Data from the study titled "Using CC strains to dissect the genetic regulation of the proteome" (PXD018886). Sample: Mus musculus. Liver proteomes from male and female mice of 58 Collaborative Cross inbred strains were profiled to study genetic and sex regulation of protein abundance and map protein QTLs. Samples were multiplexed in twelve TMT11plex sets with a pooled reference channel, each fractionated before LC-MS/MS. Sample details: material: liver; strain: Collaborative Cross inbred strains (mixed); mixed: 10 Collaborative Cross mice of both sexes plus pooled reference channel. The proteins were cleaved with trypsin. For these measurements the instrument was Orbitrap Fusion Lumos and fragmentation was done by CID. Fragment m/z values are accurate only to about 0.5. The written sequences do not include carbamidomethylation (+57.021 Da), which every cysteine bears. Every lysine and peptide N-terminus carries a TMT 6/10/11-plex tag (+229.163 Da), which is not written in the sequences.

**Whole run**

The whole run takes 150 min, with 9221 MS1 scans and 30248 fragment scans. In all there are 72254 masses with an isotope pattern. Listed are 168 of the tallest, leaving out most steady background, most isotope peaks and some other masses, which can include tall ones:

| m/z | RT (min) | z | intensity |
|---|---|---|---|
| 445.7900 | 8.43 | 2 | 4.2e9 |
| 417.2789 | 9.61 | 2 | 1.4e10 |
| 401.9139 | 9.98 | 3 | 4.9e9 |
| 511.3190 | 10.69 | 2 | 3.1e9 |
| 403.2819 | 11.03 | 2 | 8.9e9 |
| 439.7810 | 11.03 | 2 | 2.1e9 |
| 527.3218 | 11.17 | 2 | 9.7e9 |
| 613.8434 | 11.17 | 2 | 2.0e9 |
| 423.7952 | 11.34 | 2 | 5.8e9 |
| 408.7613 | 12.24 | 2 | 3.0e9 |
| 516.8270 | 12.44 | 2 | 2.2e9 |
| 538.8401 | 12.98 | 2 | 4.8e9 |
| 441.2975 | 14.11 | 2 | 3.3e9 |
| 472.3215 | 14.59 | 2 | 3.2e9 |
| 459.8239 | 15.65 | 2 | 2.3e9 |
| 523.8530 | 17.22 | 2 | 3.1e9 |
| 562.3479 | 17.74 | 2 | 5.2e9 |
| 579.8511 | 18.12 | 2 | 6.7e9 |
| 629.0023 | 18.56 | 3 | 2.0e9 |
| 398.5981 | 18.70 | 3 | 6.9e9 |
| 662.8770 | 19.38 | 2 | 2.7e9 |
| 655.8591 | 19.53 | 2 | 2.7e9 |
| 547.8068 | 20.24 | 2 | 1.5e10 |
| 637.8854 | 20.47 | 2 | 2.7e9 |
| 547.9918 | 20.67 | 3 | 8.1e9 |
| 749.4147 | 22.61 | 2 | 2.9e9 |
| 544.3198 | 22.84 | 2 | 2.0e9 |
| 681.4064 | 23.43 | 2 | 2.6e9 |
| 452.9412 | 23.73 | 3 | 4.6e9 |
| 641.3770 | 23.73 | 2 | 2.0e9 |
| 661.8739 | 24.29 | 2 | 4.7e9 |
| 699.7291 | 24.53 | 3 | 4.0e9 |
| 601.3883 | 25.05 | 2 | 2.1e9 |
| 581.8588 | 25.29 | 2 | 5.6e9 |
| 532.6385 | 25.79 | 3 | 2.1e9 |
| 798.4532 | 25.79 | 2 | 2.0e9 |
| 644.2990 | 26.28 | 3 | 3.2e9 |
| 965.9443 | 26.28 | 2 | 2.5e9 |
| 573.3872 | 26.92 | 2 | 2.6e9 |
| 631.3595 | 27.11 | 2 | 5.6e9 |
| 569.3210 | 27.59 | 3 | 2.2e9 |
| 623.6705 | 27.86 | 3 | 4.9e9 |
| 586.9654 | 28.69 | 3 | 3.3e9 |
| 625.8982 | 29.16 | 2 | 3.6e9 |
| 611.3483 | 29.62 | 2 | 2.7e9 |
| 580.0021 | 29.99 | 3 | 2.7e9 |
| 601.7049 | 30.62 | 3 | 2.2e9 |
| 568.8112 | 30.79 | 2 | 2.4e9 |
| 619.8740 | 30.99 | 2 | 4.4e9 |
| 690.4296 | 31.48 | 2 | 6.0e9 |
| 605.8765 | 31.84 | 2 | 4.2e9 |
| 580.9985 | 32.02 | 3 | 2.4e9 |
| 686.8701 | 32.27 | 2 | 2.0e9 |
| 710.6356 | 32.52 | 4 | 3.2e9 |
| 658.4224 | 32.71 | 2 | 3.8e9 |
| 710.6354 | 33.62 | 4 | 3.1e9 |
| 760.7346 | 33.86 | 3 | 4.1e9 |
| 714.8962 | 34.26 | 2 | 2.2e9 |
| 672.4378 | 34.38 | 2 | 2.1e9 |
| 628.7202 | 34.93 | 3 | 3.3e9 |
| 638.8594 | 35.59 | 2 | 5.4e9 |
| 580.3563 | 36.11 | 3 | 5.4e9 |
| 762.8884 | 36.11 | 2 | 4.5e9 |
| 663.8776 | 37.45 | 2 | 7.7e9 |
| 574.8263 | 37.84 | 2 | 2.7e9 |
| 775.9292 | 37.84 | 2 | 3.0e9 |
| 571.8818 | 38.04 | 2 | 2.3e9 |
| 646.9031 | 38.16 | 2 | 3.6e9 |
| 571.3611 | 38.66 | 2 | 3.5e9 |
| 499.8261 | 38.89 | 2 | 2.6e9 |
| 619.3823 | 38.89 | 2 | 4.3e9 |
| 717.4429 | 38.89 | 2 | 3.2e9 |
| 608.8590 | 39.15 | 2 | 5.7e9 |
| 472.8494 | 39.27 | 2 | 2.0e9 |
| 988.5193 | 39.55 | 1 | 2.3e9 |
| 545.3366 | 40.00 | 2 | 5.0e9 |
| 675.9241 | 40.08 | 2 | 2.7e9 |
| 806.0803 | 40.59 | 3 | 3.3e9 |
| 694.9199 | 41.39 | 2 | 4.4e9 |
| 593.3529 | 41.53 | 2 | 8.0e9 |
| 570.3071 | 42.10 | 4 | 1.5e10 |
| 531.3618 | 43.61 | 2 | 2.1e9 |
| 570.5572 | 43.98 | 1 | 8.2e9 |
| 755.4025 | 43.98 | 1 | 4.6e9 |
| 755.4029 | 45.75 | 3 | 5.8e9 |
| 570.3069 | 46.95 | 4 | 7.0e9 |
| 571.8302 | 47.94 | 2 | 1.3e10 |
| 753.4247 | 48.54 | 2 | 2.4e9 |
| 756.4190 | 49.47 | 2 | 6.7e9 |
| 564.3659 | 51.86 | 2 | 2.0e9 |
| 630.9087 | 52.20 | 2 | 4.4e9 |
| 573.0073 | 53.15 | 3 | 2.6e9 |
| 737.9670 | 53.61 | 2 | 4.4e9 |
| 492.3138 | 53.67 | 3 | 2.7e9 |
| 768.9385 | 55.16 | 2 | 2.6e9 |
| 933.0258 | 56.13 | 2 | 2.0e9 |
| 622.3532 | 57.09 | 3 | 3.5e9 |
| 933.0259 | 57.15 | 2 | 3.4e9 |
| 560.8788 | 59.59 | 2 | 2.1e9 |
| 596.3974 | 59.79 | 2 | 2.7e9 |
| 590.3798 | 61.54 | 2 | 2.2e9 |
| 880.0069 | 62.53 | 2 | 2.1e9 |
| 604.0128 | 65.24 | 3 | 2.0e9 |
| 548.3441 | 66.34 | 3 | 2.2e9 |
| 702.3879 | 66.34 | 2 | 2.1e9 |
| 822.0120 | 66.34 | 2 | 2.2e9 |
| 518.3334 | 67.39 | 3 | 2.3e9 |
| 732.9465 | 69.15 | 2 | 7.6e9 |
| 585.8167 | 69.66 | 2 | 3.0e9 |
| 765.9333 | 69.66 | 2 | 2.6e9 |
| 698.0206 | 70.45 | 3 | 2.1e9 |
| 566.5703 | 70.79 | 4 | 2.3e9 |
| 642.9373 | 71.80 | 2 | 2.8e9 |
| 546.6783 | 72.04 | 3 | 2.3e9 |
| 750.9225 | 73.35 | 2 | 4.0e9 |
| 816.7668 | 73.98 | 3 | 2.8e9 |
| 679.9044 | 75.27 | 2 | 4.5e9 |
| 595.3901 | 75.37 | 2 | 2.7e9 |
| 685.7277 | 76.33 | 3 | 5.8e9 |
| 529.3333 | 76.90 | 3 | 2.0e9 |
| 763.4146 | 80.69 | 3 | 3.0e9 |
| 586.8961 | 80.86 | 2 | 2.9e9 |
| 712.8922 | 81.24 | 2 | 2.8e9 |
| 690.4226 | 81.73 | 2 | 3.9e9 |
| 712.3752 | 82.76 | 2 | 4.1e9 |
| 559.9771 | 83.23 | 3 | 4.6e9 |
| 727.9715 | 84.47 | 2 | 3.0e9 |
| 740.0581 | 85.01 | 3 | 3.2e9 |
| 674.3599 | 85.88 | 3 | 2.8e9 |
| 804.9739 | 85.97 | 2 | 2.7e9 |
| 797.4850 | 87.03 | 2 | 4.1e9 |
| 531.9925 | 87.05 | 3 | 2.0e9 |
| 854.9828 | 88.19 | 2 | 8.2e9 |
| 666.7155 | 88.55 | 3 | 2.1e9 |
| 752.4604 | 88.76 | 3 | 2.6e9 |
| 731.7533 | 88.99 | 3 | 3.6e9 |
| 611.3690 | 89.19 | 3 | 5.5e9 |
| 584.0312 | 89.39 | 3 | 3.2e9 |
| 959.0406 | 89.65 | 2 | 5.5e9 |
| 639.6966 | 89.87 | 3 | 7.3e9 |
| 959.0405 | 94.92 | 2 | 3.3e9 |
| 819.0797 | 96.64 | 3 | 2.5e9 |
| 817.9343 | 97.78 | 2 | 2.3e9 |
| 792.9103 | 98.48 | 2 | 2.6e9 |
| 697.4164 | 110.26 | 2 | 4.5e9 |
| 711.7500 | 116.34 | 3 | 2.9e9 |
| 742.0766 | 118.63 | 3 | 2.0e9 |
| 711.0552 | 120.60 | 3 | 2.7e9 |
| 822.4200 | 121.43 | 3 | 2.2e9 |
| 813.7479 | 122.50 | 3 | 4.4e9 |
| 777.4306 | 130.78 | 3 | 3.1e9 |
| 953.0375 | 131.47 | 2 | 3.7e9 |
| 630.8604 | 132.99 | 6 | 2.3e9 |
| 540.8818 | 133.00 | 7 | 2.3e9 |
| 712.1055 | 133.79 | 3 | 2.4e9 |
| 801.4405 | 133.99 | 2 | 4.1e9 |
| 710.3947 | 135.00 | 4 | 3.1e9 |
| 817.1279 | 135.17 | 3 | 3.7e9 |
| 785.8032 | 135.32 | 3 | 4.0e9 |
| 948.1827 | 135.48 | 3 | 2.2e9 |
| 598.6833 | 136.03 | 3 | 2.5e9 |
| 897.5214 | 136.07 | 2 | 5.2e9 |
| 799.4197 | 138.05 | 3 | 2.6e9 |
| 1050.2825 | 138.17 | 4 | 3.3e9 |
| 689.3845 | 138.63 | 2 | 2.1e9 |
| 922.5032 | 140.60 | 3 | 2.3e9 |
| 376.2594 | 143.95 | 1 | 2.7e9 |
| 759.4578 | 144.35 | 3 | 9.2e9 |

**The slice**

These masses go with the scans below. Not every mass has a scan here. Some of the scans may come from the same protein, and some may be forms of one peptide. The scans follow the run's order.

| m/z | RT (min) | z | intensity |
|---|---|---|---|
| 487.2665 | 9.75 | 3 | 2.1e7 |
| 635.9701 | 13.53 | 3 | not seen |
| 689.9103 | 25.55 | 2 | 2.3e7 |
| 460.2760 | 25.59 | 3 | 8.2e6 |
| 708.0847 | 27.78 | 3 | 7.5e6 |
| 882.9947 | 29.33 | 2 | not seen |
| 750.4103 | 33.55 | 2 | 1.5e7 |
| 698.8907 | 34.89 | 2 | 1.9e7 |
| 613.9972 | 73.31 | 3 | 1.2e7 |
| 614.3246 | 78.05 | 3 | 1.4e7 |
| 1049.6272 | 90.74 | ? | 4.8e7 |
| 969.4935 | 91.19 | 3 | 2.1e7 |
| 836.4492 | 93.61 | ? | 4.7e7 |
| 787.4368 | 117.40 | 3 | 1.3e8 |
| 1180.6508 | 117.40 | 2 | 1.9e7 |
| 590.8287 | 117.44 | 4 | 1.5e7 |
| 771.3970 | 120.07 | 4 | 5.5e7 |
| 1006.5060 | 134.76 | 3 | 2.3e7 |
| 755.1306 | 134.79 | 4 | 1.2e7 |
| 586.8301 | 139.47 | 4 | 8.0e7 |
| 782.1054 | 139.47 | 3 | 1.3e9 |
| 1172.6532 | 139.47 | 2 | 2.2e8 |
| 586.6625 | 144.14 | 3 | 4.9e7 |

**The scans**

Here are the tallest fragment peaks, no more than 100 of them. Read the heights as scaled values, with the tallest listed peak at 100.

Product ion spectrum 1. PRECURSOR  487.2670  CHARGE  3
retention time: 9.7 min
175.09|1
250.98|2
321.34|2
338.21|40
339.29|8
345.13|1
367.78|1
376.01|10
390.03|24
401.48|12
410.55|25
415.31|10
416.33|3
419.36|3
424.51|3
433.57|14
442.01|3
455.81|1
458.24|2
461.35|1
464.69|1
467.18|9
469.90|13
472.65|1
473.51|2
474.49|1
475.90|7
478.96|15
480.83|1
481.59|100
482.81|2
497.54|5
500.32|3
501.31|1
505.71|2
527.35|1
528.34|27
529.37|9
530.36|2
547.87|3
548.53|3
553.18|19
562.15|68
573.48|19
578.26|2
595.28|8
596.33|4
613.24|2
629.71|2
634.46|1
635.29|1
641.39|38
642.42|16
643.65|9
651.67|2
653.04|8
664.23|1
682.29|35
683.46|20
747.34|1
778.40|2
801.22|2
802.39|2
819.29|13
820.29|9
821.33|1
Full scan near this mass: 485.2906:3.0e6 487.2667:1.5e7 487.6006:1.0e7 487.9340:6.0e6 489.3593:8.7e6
Leading candidate: GQILHSQEYR
Confidence: near certain
Source protein: Dimethylaniline monooxygenase [N-oxide-forming] 4 (Fmo4, Q8VHG0)
What each peak is: 338.21: y2+; 467.18: y3+; 595.28: y4+; 682.29: y5+; 819.29: y6+; 410.55: y6++; 415.31: b2+; 528.34: b3+; 641.39: b4+; 778.40: b5+; 390.03: b5++; 433.57: b6++; 497.54: b7++; 562.15: b8++; 802.39: y6-NH3+; 500.32: a3+; 481.59: precursor-H2O+++; 416.33: b2+ M+1; 529.37: b3+ M+1; 596.33: y4+ M+1; 642.42: b4+ M+1; 683.46: y5+ M+1

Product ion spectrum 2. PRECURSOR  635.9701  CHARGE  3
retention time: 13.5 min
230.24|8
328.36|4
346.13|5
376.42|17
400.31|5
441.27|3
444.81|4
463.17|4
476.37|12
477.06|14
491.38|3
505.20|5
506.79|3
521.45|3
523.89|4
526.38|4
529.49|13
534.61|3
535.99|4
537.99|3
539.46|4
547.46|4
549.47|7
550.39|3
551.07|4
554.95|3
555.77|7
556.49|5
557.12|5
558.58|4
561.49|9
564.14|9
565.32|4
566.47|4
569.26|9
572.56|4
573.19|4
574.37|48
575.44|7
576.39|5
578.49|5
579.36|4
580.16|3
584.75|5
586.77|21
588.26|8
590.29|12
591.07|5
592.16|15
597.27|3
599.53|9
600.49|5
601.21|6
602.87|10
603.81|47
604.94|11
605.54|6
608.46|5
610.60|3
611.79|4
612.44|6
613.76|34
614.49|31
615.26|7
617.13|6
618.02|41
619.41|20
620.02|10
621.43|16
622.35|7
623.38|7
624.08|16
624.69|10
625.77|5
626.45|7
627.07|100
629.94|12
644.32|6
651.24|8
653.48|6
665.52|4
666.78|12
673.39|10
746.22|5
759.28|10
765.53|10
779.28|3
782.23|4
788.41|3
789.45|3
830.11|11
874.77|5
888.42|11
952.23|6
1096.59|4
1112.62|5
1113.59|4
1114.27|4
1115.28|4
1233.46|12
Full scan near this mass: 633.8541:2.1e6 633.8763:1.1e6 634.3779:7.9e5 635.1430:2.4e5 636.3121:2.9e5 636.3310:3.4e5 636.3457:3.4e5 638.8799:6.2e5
Leading candidate: unassigned

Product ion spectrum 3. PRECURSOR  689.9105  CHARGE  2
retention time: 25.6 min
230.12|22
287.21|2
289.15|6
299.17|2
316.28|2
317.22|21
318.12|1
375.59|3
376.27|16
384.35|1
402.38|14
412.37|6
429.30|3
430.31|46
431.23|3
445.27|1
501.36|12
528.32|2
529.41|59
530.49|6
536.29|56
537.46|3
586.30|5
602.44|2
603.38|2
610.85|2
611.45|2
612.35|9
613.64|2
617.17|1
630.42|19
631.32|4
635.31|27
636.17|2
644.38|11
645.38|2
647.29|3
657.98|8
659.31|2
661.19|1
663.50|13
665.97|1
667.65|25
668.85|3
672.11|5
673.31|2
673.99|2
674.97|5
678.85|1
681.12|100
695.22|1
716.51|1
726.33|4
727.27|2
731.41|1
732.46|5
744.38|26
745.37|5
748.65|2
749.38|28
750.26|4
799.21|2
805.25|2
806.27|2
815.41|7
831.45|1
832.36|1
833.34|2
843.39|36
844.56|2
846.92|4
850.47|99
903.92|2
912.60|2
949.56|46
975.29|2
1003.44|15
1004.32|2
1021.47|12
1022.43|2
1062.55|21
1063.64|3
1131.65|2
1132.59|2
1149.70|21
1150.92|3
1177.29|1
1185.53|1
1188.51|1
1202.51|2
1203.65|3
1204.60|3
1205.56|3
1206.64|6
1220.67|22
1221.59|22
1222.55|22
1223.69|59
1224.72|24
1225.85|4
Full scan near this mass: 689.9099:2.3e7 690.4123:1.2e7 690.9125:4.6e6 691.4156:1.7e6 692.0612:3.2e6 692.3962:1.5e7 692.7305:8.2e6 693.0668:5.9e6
Leading candidate: SLVTNVCK
Confidence: near certain
Source protein: Dimethylaniline monooxygenase [N-oxide-forming] 4 (Fmo4, Q8VHG0)
What each peak is: 376.27: y1+; 536.29: y2+; 635.31: y3+; 749.38: y4+; 850.47: y5+; 949.56: y6+; 1062.55: y7+; 317.22: b1+; 430.31: b2+; 529.41: b3+; 630.42: b4+; 744.38: b5+; 843.39: b6+; 1003.44: b7+; 732.46: y4-NH3+; 412.37: b2-H2O+; 612.35: b4-H2O+; 726.33: b5-H2O+; 289.15: a1+; 402.38: a2+; 501.36: a3+; 681.12: precursor-H2O++; 431.23: b2+ M+1; 530.49: b3+ M+1; 537.46: y2+ M+1; 631.32: b4+ M+1; 636.17: y3+ M+1; 727.27: b5-H2O+ M+1; 745.37: b5+ M+1; 750.26: y4+ M+1; 844.56: b6+ M+1; 1004.32: b7+ M+1; 1063.64: y7+ M+1

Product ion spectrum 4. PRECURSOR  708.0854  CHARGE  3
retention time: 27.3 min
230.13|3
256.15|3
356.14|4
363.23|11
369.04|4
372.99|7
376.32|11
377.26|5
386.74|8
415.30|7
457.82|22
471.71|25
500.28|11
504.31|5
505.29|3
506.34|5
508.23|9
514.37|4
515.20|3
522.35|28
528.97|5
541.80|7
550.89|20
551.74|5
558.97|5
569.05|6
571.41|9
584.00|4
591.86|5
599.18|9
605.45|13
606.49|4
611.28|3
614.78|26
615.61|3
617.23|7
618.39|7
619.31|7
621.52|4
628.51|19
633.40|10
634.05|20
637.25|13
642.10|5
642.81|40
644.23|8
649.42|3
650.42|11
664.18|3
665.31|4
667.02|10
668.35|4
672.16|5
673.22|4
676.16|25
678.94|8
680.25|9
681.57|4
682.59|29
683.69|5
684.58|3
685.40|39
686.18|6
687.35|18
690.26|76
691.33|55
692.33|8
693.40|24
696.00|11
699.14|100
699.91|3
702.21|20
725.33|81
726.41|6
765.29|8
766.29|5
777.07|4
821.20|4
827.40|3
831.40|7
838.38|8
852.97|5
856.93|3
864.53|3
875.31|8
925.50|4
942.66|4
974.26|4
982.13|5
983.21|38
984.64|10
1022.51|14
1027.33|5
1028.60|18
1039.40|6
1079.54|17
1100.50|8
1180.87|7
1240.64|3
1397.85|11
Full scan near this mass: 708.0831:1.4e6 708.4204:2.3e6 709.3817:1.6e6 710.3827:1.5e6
Leading candidate: KGQGLTGPSLPPGTPTR
Confidence: near certain
Source protein: Peroxisomal bifunctional enzyme (Ehhadh, Q9DBM2)
What each peak is: 628.51: y6+; 725.33: y7+; 363.23: y7++; 838.38: y8+; 1022.51: y10+; 1079.54: y11+; 676.16: y14++; 644.23: b2+; 942.66: b5+; 471.71: b5++; 522.35: b6++; 1100.50: b7+; 550.89: b7++; 599.18: b8++; 642.81: b9++; 1397.85: b10+; 699.14: b10++; 356.14: y3-NH3+; 611.28: y6-NH3+; 667.02: y14-H2O++; 634.05: b9-H2O++; 690.26: b10-H2O++; 702.21: precursor-H2O+++; 726.41: y7+ M+1

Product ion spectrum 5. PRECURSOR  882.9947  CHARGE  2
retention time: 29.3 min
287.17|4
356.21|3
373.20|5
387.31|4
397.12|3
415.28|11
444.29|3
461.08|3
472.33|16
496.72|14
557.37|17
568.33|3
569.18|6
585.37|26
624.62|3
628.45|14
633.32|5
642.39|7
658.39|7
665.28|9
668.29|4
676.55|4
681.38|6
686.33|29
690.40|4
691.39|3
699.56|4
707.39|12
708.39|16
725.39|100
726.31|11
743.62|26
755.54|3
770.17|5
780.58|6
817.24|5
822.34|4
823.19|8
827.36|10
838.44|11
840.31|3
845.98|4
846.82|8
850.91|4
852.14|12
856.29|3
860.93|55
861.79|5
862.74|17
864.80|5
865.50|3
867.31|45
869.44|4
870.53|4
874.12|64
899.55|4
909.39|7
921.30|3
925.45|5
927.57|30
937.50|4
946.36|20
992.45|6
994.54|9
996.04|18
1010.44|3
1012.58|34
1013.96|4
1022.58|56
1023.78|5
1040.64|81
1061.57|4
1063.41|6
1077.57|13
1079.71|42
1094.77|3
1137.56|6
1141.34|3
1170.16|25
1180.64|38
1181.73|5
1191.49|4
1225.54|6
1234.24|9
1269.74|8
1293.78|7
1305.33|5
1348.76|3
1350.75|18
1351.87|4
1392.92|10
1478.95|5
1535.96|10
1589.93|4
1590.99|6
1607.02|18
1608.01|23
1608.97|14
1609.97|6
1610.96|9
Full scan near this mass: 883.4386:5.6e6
Relative to scan 4, the neutral mass is about 357.26 Da lighter. Shared peaks include scan 4's y6+, y7+, y8+, y10+ and y11+. Shifted by that mass: that scan's b2+ to 287.17 (b1+ here), b5+ to 585.37 (b4+ here), b7+ to 743.62 (b6+ here), b10+ to 1040.64 (b9+ here).
Leading candidate: GQGLTGPSLPPGTPTR
Confidence: near certain
Source protein: Peroxisomal bifunctional enzyme (Ehhadh, Q9DBM2)
What each peak is: 373.20: y3+; 628.45: y6+; 725.39: y7+; 838.44: y8+; 925.45: y9+; 1022.58: y10+; 1079.71: y11+; 1180.64: y12+; 1293.78: y13+; 1350.75: y14+; 1478.95: y15+; 287.17: b1+; 415.28: b2+; 472.33: b3+; 585.37: b4+; 686.33: b5+; 743.62: b6+; 927.57: b8+; 1040.64: b9+; 1137.56: b10+; 1392.92: b13+; 1590.99: b15+; 356.21: y3-NH3+; 707.39: y7-H2O+; 708.39: y7-NH3+; 1061.57: y11-H2O+; 568.33: b4-NH3+; 387.31: a2+; 444.29: a3+; 557.37: a4+; 658.39: a5+; 899.55: a8+; 1012.58: a9+; 874.12: precursor-H2O++; 726.31: y7+ M+1; 1181.73: y12+ M+1; 1351.87: y14+ M+1

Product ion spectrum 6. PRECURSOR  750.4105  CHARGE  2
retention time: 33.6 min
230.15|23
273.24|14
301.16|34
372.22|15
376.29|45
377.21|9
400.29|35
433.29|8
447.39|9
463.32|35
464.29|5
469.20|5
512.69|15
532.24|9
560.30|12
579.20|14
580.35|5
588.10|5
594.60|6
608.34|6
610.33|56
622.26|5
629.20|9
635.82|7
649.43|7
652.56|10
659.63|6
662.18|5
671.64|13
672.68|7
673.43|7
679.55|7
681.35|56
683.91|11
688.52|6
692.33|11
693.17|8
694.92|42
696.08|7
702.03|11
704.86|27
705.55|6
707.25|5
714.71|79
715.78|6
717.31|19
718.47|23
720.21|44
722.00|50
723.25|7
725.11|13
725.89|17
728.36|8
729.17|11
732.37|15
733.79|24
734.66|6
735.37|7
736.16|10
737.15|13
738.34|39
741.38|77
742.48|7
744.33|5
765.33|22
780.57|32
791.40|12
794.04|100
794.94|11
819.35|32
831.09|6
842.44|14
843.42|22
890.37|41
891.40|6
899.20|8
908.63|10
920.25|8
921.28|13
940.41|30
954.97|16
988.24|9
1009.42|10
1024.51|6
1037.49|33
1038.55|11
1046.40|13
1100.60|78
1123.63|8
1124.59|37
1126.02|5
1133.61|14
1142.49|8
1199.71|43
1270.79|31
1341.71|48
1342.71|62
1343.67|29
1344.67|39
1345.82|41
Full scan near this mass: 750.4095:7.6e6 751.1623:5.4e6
Leading candidate: AVCCVAFSK
Confidence: near certain
Source protein: Echinoderm microtubule-associated protein-like 2 (Eml2, Q7TNG5)
What each peak is: 376.29: y1+; 463.32: y2+; 610.33: y3+; 681.35: y4+; 780.57: y5+; 940.41: y6+; 1100.60: y7+; 1199.71: y8+; 301.16: b1+; 400.29: b2+; 560.30: b3+; 720.21: b4+; 819.35: b5+; 890.37: b6+; 1037.49: b7+; 1124.59: b8+; 273.24: a1+; 372.22: a2+; 532.24: a3+; 692.33: a4+; 791.40: a5+; 741.38: precursor-H2O++; 377.21: y1+ M+1; 464.29: y2+ M+1; 891.40: b6+ M+1; 1038.55: b7+ M+1

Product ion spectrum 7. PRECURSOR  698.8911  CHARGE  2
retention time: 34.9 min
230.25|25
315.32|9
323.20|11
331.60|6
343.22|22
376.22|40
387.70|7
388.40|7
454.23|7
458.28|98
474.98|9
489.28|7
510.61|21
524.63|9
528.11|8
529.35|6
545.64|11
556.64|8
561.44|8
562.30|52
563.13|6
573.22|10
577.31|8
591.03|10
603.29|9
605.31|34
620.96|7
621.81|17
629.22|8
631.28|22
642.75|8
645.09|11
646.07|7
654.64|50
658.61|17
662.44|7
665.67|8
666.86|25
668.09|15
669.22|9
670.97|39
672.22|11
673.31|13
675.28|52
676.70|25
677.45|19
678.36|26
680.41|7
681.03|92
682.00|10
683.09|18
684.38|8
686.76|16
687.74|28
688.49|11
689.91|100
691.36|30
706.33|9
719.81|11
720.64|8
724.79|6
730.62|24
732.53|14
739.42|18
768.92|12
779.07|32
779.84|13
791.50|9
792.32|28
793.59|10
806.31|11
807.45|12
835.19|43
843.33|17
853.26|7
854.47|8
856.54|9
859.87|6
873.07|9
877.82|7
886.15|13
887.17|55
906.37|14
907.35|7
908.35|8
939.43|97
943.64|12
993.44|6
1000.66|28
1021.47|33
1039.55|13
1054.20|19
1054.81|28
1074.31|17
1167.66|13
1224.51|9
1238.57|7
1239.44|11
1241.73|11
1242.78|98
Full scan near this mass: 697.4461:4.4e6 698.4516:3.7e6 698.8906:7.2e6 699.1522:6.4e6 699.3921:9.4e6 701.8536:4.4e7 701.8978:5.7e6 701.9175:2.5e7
Leading candidate: LDFTEGEK
Confidence: near certain
Source protein: Carboxylic ester hydrolase (Ces2b, Q6PDB7)
What each peak is: 376.22: y1+; 562.30: y3+; 691.36: y4+; 792.32: y5+; 939.43: y6+; 343.22: b1+; 458.28: b2+; 605.31: b3+; 706.33: b4+; 1021.47: b7+; 673.31: y4-H2O+; 387.70: y5-H2O++; 315.32: a1+; 577.31: a3+; 678.36: a4+; 807.45: a5+; 993.44: a7+; 689.91: precursor-H2O++; 563.13: y3+ M+1

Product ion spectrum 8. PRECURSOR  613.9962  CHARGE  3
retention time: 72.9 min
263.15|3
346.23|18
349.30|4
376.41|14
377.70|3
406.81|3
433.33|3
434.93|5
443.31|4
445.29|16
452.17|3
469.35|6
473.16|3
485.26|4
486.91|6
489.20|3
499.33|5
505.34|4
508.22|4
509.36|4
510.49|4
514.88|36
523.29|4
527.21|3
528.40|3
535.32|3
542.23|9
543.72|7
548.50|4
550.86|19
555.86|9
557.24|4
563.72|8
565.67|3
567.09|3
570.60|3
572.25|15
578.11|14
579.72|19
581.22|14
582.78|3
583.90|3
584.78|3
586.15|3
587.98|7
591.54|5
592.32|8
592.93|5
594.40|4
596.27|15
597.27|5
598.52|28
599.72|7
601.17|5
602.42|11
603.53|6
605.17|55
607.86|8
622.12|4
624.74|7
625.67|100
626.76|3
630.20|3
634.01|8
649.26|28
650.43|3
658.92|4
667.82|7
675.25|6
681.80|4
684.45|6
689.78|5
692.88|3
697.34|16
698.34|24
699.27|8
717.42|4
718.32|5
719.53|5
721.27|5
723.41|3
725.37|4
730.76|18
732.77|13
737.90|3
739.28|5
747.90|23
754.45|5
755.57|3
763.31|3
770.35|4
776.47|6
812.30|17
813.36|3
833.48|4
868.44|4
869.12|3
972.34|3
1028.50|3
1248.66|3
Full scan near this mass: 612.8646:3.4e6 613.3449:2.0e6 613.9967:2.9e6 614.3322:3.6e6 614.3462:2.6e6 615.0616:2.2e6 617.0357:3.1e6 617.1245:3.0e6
Leading candidate: IGVVVGNCYGFVGNR
Confidence: near certain
Source protein: Peroxisomal bifunctional enzyme (Ehhadh, Q9DBM2)
What each peak is: 346.23: y3+; 445.29: y4+; 592.32: y5+; 649.26: y6+; 812.30: y7+; 972.34: y8+; 572.25: y10++; 499.33: b3+; 598.52: b4+; 697.34: b5+; 754.45: b6+; 868.44: b7+; 1028.50: b8+; 514.88: b8++; 596.27: b9++; 1248.66: b10+; 698.34: b11++; 747.90: b12++; 599.72: b4+ M+1; 650.43: y6+ M+1; 755.57: b6+ M+1; 813.36: y7+ M+1

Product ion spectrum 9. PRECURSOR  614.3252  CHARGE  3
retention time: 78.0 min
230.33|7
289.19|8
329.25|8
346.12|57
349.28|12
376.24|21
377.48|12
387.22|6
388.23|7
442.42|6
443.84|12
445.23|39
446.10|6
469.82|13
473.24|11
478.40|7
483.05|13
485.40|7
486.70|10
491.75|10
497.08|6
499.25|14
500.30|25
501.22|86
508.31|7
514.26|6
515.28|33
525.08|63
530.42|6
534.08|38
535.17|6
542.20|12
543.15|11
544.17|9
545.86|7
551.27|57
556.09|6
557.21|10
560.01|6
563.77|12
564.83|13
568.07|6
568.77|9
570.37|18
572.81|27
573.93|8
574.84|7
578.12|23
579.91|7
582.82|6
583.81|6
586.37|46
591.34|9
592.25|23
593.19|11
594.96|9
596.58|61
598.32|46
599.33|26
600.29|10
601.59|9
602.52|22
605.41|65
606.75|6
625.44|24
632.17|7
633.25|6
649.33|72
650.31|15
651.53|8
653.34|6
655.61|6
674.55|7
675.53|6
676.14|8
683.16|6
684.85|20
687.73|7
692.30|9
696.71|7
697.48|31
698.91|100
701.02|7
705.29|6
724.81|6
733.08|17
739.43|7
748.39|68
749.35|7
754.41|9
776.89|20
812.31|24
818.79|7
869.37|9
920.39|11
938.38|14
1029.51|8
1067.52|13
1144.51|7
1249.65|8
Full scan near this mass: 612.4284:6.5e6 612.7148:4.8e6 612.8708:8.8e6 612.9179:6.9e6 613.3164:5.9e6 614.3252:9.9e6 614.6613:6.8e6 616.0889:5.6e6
Relative to scan 8, the neutral mass is about 0.99 Da heavier. Recurring here: scan 8's b8++, b9++, b12++, y3+, y4+, y5+, y6+ and y7+.
Leading candidate: IGVVVGN[Deamidated]CYGFVGNR
Confidence: near certain
Source protein: Peroxisomal bifunctional enzyme (Ehhadh, Q9DBM2)
What each peak is: 289.19: y2+; 346.12: y3+; 445.23: y4+; 592.25: y5+; 649.33: y6+; 812.31: y7+; 486.70: y8++; 1144.51: y10+; 572.81: y10++; 499.25: b3+; 598.32: b4+; 697.48: b5+; 754.41: b6+; 869.37: b7+; 1029.51: b8+; 515.28: b8++; 596.58: b9++; 1249.65: b10+; 625.44: b10++; 698.91: b11++; 748.39: b12++; 776.89: b13++; 739.43: b12-H2O++; 570.37: a4+; 446.10: y4+ M+1; 593.19: y5+ M+1; 650.31: y6+ M+1

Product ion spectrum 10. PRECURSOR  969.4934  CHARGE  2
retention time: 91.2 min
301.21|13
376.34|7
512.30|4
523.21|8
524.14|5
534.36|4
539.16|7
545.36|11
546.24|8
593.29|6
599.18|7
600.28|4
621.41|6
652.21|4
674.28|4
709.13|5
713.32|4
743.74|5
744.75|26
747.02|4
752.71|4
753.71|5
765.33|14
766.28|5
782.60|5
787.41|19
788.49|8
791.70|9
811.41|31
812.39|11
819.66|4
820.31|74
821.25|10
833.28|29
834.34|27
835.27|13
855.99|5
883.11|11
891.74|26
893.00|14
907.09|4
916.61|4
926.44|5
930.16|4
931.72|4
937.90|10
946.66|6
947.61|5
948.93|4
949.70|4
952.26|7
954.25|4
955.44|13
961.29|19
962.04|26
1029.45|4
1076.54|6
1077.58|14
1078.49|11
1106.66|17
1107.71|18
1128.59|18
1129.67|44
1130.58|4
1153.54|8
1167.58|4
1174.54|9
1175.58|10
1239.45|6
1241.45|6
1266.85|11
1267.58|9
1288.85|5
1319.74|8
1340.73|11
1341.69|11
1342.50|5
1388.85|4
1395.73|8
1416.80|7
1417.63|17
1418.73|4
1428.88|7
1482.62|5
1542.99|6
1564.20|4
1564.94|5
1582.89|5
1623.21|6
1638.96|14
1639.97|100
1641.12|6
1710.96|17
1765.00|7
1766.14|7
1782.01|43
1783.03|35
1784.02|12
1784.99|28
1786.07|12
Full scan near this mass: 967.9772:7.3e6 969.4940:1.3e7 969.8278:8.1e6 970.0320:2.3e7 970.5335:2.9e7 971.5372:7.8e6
Leading candidate: no confident match

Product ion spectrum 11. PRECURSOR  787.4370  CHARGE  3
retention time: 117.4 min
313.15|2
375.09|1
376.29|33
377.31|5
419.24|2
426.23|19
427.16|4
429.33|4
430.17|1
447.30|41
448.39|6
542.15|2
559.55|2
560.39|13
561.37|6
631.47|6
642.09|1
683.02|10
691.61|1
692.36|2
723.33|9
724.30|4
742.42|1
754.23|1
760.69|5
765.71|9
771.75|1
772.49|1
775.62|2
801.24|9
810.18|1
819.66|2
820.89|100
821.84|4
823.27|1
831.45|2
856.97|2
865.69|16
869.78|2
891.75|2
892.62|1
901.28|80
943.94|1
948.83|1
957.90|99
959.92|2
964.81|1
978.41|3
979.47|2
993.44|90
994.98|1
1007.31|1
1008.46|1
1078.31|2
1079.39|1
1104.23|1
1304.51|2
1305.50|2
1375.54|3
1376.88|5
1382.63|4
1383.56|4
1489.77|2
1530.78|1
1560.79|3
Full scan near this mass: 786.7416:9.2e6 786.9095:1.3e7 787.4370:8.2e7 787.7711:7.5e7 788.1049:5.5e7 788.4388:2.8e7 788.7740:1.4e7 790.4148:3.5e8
Leading candidate: PVPSLPNM[Oxidation]DSVFAEAIAK
Confidence: near certain
Source protein: Peroxisomal bifunctional enzyme (Ehhadh, Q9DBM2)
What each peak is: 376.29: y1+; 447.30: y2+; 560.39: y3+; 631.47: y4+; 760.69: y5+; 978.41: y7+; 426.23: b2+; 723.33: b5+; 1382.63: b11+; 765.71: b12++; 801.24: b13++; 865.69: b14++; 901.28: b15++; 957.90: b16++; 993.44: b17++; 429.33: y2-H2O+; 683.02: b11-H2O++; 377.31: y1+ M+1; 427.16: b2+ M+1; 430.17: y2-H2O+ M+1; 448.39: y2+ M+1; 561.37: y3+ M+1; 724.30: b5+ M+1; 979.47: y7+ M+1

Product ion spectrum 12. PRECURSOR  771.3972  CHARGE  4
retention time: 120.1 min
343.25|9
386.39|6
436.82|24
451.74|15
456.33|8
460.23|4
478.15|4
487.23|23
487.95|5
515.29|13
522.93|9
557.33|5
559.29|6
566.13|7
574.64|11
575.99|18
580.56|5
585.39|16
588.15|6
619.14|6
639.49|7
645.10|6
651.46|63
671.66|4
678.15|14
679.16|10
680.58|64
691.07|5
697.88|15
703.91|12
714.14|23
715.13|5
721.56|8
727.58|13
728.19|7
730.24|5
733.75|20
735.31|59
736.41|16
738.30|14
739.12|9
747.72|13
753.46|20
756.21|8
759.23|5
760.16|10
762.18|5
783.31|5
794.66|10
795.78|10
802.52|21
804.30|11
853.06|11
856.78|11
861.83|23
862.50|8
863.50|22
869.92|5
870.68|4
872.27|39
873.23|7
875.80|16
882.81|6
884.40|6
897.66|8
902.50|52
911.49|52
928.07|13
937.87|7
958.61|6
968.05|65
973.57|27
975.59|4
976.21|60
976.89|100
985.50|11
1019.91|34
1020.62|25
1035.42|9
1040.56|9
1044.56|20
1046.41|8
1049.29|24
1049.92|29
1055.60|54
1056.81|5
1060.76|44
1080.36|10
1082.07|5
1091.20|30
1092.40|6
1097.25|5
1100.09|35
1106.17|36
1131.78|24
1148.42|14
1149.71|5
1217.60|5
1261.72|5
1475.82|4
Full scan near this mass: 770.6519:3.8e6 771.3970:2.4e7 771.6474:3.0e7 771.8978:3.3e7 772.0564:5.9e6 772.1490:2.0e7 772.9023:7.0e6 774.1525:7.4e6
Leading candidate: ILEEGMAASPEHIDVIYLHGYGWPR
Confidence: near certain
Source protein: Peroxisomal bifunctional enzyme (Ehhadh, Q9DBM2)
What each peak is: 515.29: y4+; 678.15: y5+; 735.31: y6+; 872.27: y7+; 436.82: y7++; 985.50: y8+; 1148.42: y9+; 1261.72: y10+; 1475.82: y12+; 738.30: y12++; 863.50: y14++; 928.07: y15++; 976.89: y16++; 651.46: y16+++; 1019.91: y17++; 680.58: y17+++; 1055.60: y18++; 1091.20: y19++; 343.25: b1+; 456.33: b2+; 585.39: b3+; 902.50: b6+; 973.57: b7+; 1044.56: b8+; 1131.78: b9+; 747.72: b12++; 804.30: b13++; 861.83: b14++; 911.49: b15++; 968.05: b16++; 1049.92: b17++; 1106.17: b18++; 802.52: b20+++; 753.46: b5-H2O+; 884.40: b6-H2O+; 853.06: b14-H2O++; 1040.56: b17-H2O++; 557.33: a3+; 736.41: y6+ M+1; 873.23: y7+ M+1

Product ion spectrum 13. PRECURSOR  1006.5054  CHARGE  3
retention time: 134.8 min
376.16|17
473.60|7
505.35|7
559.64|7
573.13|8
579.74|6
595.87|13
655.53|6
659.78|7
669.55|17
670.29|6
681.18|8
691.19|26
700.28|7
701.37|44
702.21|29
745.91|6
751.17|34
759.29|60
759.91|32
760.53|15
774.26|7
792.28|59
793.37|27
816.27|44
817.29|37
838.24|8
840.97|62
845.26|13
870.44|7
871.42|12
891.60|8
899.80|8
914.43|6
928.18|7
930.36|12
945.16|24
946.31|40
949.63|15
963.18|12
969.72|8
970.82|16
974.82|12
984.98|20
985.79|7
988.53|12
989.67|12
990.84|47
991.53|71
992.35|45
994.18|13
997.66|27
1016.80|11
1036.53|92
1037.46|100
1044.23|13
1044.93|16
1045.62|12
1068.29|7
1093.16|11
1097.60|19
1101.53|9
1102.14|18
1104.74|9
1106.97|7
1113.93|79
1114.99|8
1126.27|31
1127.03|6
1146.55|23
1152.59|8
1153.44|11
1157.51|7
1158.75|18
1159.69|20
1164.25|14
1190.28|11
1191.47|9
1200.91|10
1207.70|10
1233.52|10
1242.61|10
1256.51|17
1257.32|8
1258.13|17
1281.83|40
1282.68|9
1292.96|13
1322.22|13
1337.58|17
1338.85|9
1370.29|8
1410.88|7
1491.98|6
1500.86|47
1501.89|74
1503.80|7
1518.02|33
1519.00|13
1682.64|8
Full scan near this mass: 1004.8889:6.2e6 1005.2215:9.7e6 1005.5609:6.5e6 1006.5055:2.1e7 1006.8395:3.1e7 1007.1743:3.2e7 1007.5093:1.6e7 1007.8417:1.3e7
Leading candidate: INSFTPFPGFYPCSEVEDPVEK
Confidence: near certain
Source protein: cGMP-inhibited 3',5'-cyclic phosphodiesterase 3B (Pde3b, Q61409)
What each peak is: 376.16: y1+; 505.35: y2+; 701.37: y4+; 816.27: y5+; 945.16: y6+; 1044.23: y7+; 759.29: y11++; 840.97: y12++; 991.53: y15++; 1113.93: y17++; 1164.25: y18++; 691.19: b4+; 792.28: b5+; 1036.53: b7+; 1337.58: b10+; 1500.86: b11+; 751.17: b11++; 1037.46: b16++; 1101.53: b17++; 1207.70: b19++; 1242.61: y9-H2O+; 774.26: b5-H2O+; 871.42: b6-H2O+; 870.44: b13-H2O++; 793.37: b5+ M+1

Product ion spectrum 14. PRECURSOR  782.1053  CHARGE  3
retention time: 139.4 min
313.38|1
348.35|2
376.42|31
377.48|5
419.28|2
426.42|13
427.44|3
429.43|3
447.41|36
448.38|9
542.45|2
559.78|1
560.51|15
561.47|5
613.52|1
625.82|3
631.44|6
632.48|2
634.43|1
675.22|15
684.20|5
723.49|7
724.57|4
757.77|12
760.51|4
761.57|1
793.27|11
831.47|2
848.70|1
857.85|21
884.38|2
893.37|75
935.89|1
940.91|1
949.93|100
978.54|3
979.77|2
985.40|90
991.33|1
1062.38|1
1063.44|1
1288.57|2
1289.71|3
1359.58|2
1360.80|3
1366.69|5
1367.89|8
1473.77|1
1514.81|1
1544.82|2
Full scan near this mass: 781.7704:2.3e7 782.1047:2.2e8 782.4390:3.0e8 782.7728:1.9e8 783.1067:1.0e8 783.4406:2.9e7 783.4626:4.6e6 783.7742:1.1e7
Relative to scan 11, the neutral mass is about 16.00 Da lighter. The peaks in common include that scan's b2+, b5+, y1+, y2+, y3+, y4+, y5+ and y7+. Moved by the same mass, divided by the ion's charge: that scan's b11+ to 1366.69, b12++ to 757.77, b13++ to 793.27, b14++ to 857.85, b15++ to 893.37.
Leading candidate: PVPSLPNMDSVFAEAIAK
Confidence: near certain
Source protein: Peroxisomal bifunctional enzyme (Ehhadh, Q9DBM2)
What each peak is: 376.42: y1+; 447.41: y2+; 560.51: y3+; 631.44: y4+; 760.51: y5+; 978.54: y7+; 426.42: b2+; 723.49: b5+; 1366.69: b11+; 684.20: b11++; 757.77: b12++; 793.27: b13++; 857.85: b14++; 893.37: b15++; 949.93: b16++; 985.40: b17++; 429.43: y2-H2O+; 542.45: y3-H2O+; 675.22: b11-H2O++; 377.48: y1+ M+1; 427.44: b2+ M+1; 448.38: y2+ M+1; 561.47: y3+ M+1; 632.48: y4+ M+1; 724.57: b5+ M+1; 761.57: y5+ M+1

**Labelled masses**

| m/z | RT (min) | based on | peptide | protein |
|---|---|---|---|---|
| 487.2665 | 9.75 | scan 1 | GQILHSQEYR | Fmo4 |
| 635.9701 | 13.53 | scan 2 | not assigned | - |
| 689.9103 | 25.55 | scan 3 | SLVTNVCK | Fmo4 |
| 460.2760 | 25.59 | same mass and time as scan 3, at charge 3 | SLVTNVCK | Fmo4 |
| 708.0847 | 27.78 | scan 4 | KGQGLTGPSLPPGTPTR | Ehhadh |
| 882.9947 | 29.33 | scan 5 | GQGLTGPSLPPGTPTR | Ehhadh |
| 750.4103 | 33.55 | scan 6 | AVCCVAFSK | Eml2 |
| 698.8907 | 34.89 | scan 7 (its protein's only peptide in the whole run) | LDFTEGEK | Ces2b (rests on one peptide) |
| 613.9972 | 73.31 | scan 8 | IGVVVGNCYGFVGNR | Ehhadh |
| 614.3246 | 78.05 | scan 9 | IGVVVGN[Deamidated]CYGFVGNR | Ehhadh |
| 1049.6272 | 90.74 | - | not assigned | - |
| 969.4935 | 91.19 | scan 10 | not assigned | - |
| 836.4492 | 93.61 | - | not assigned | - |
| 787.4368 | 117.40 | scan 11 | PVPSLPNM[Oxidation]DSVFAEAIAK | Ehhadh |
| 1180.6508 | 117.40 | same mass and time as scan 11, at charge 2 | PVPSLPNM[Oxidation]DSVFAEAIAK | Ehhadh |
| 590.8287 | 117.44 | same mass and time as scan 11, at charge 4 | PVPSLPNM[Oxidation]DSVFAEAIAK | Ehhadh |
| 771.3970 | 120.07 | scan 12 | ILEEGMAASPEHIDVIYLHGYGWPR | Ehhadh |
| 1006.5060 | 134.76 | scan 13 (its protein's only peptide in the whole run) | INSFTPFPGFYPCSEVEDPVEK | Pde3b (rests on one peptide) |
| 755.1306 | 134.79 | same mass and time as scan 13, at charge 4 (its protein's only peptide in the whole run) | INSFTPFPGFYPCSEVEDPVEK | Pde3b (rests on one peptide) |
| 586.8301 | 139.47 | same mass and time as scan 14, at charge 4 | PVPSLPNMDSVFAEAIAK | Ehhadh |
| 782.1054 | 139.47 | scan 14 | PVPSLPNMDSVFAEAIAK | Ehhadh |
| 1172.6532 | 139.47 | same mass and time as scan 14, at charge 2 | PVPSLPNMDSVFAEAIAK | Ehhadh |
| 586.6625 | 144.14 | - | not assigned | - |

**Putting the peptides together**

- Scans 1 and 3: 2 peptides of Dimethylaniline monooxygenase [N-oxide-forming] 4 (Fmo4, Q8VHG0). These scans cover residues 57-64 and 168-177 of its 560 residues.
- Scans 4, 5, 8, 9, 11, 12 and 14: 5 peptides of Peroxisomal bifunctional enzyme (Ehhadh, Q9DBM2). These scans cover residues 200-217, 464-478, 530-546 and 629-653 of its 718 residues.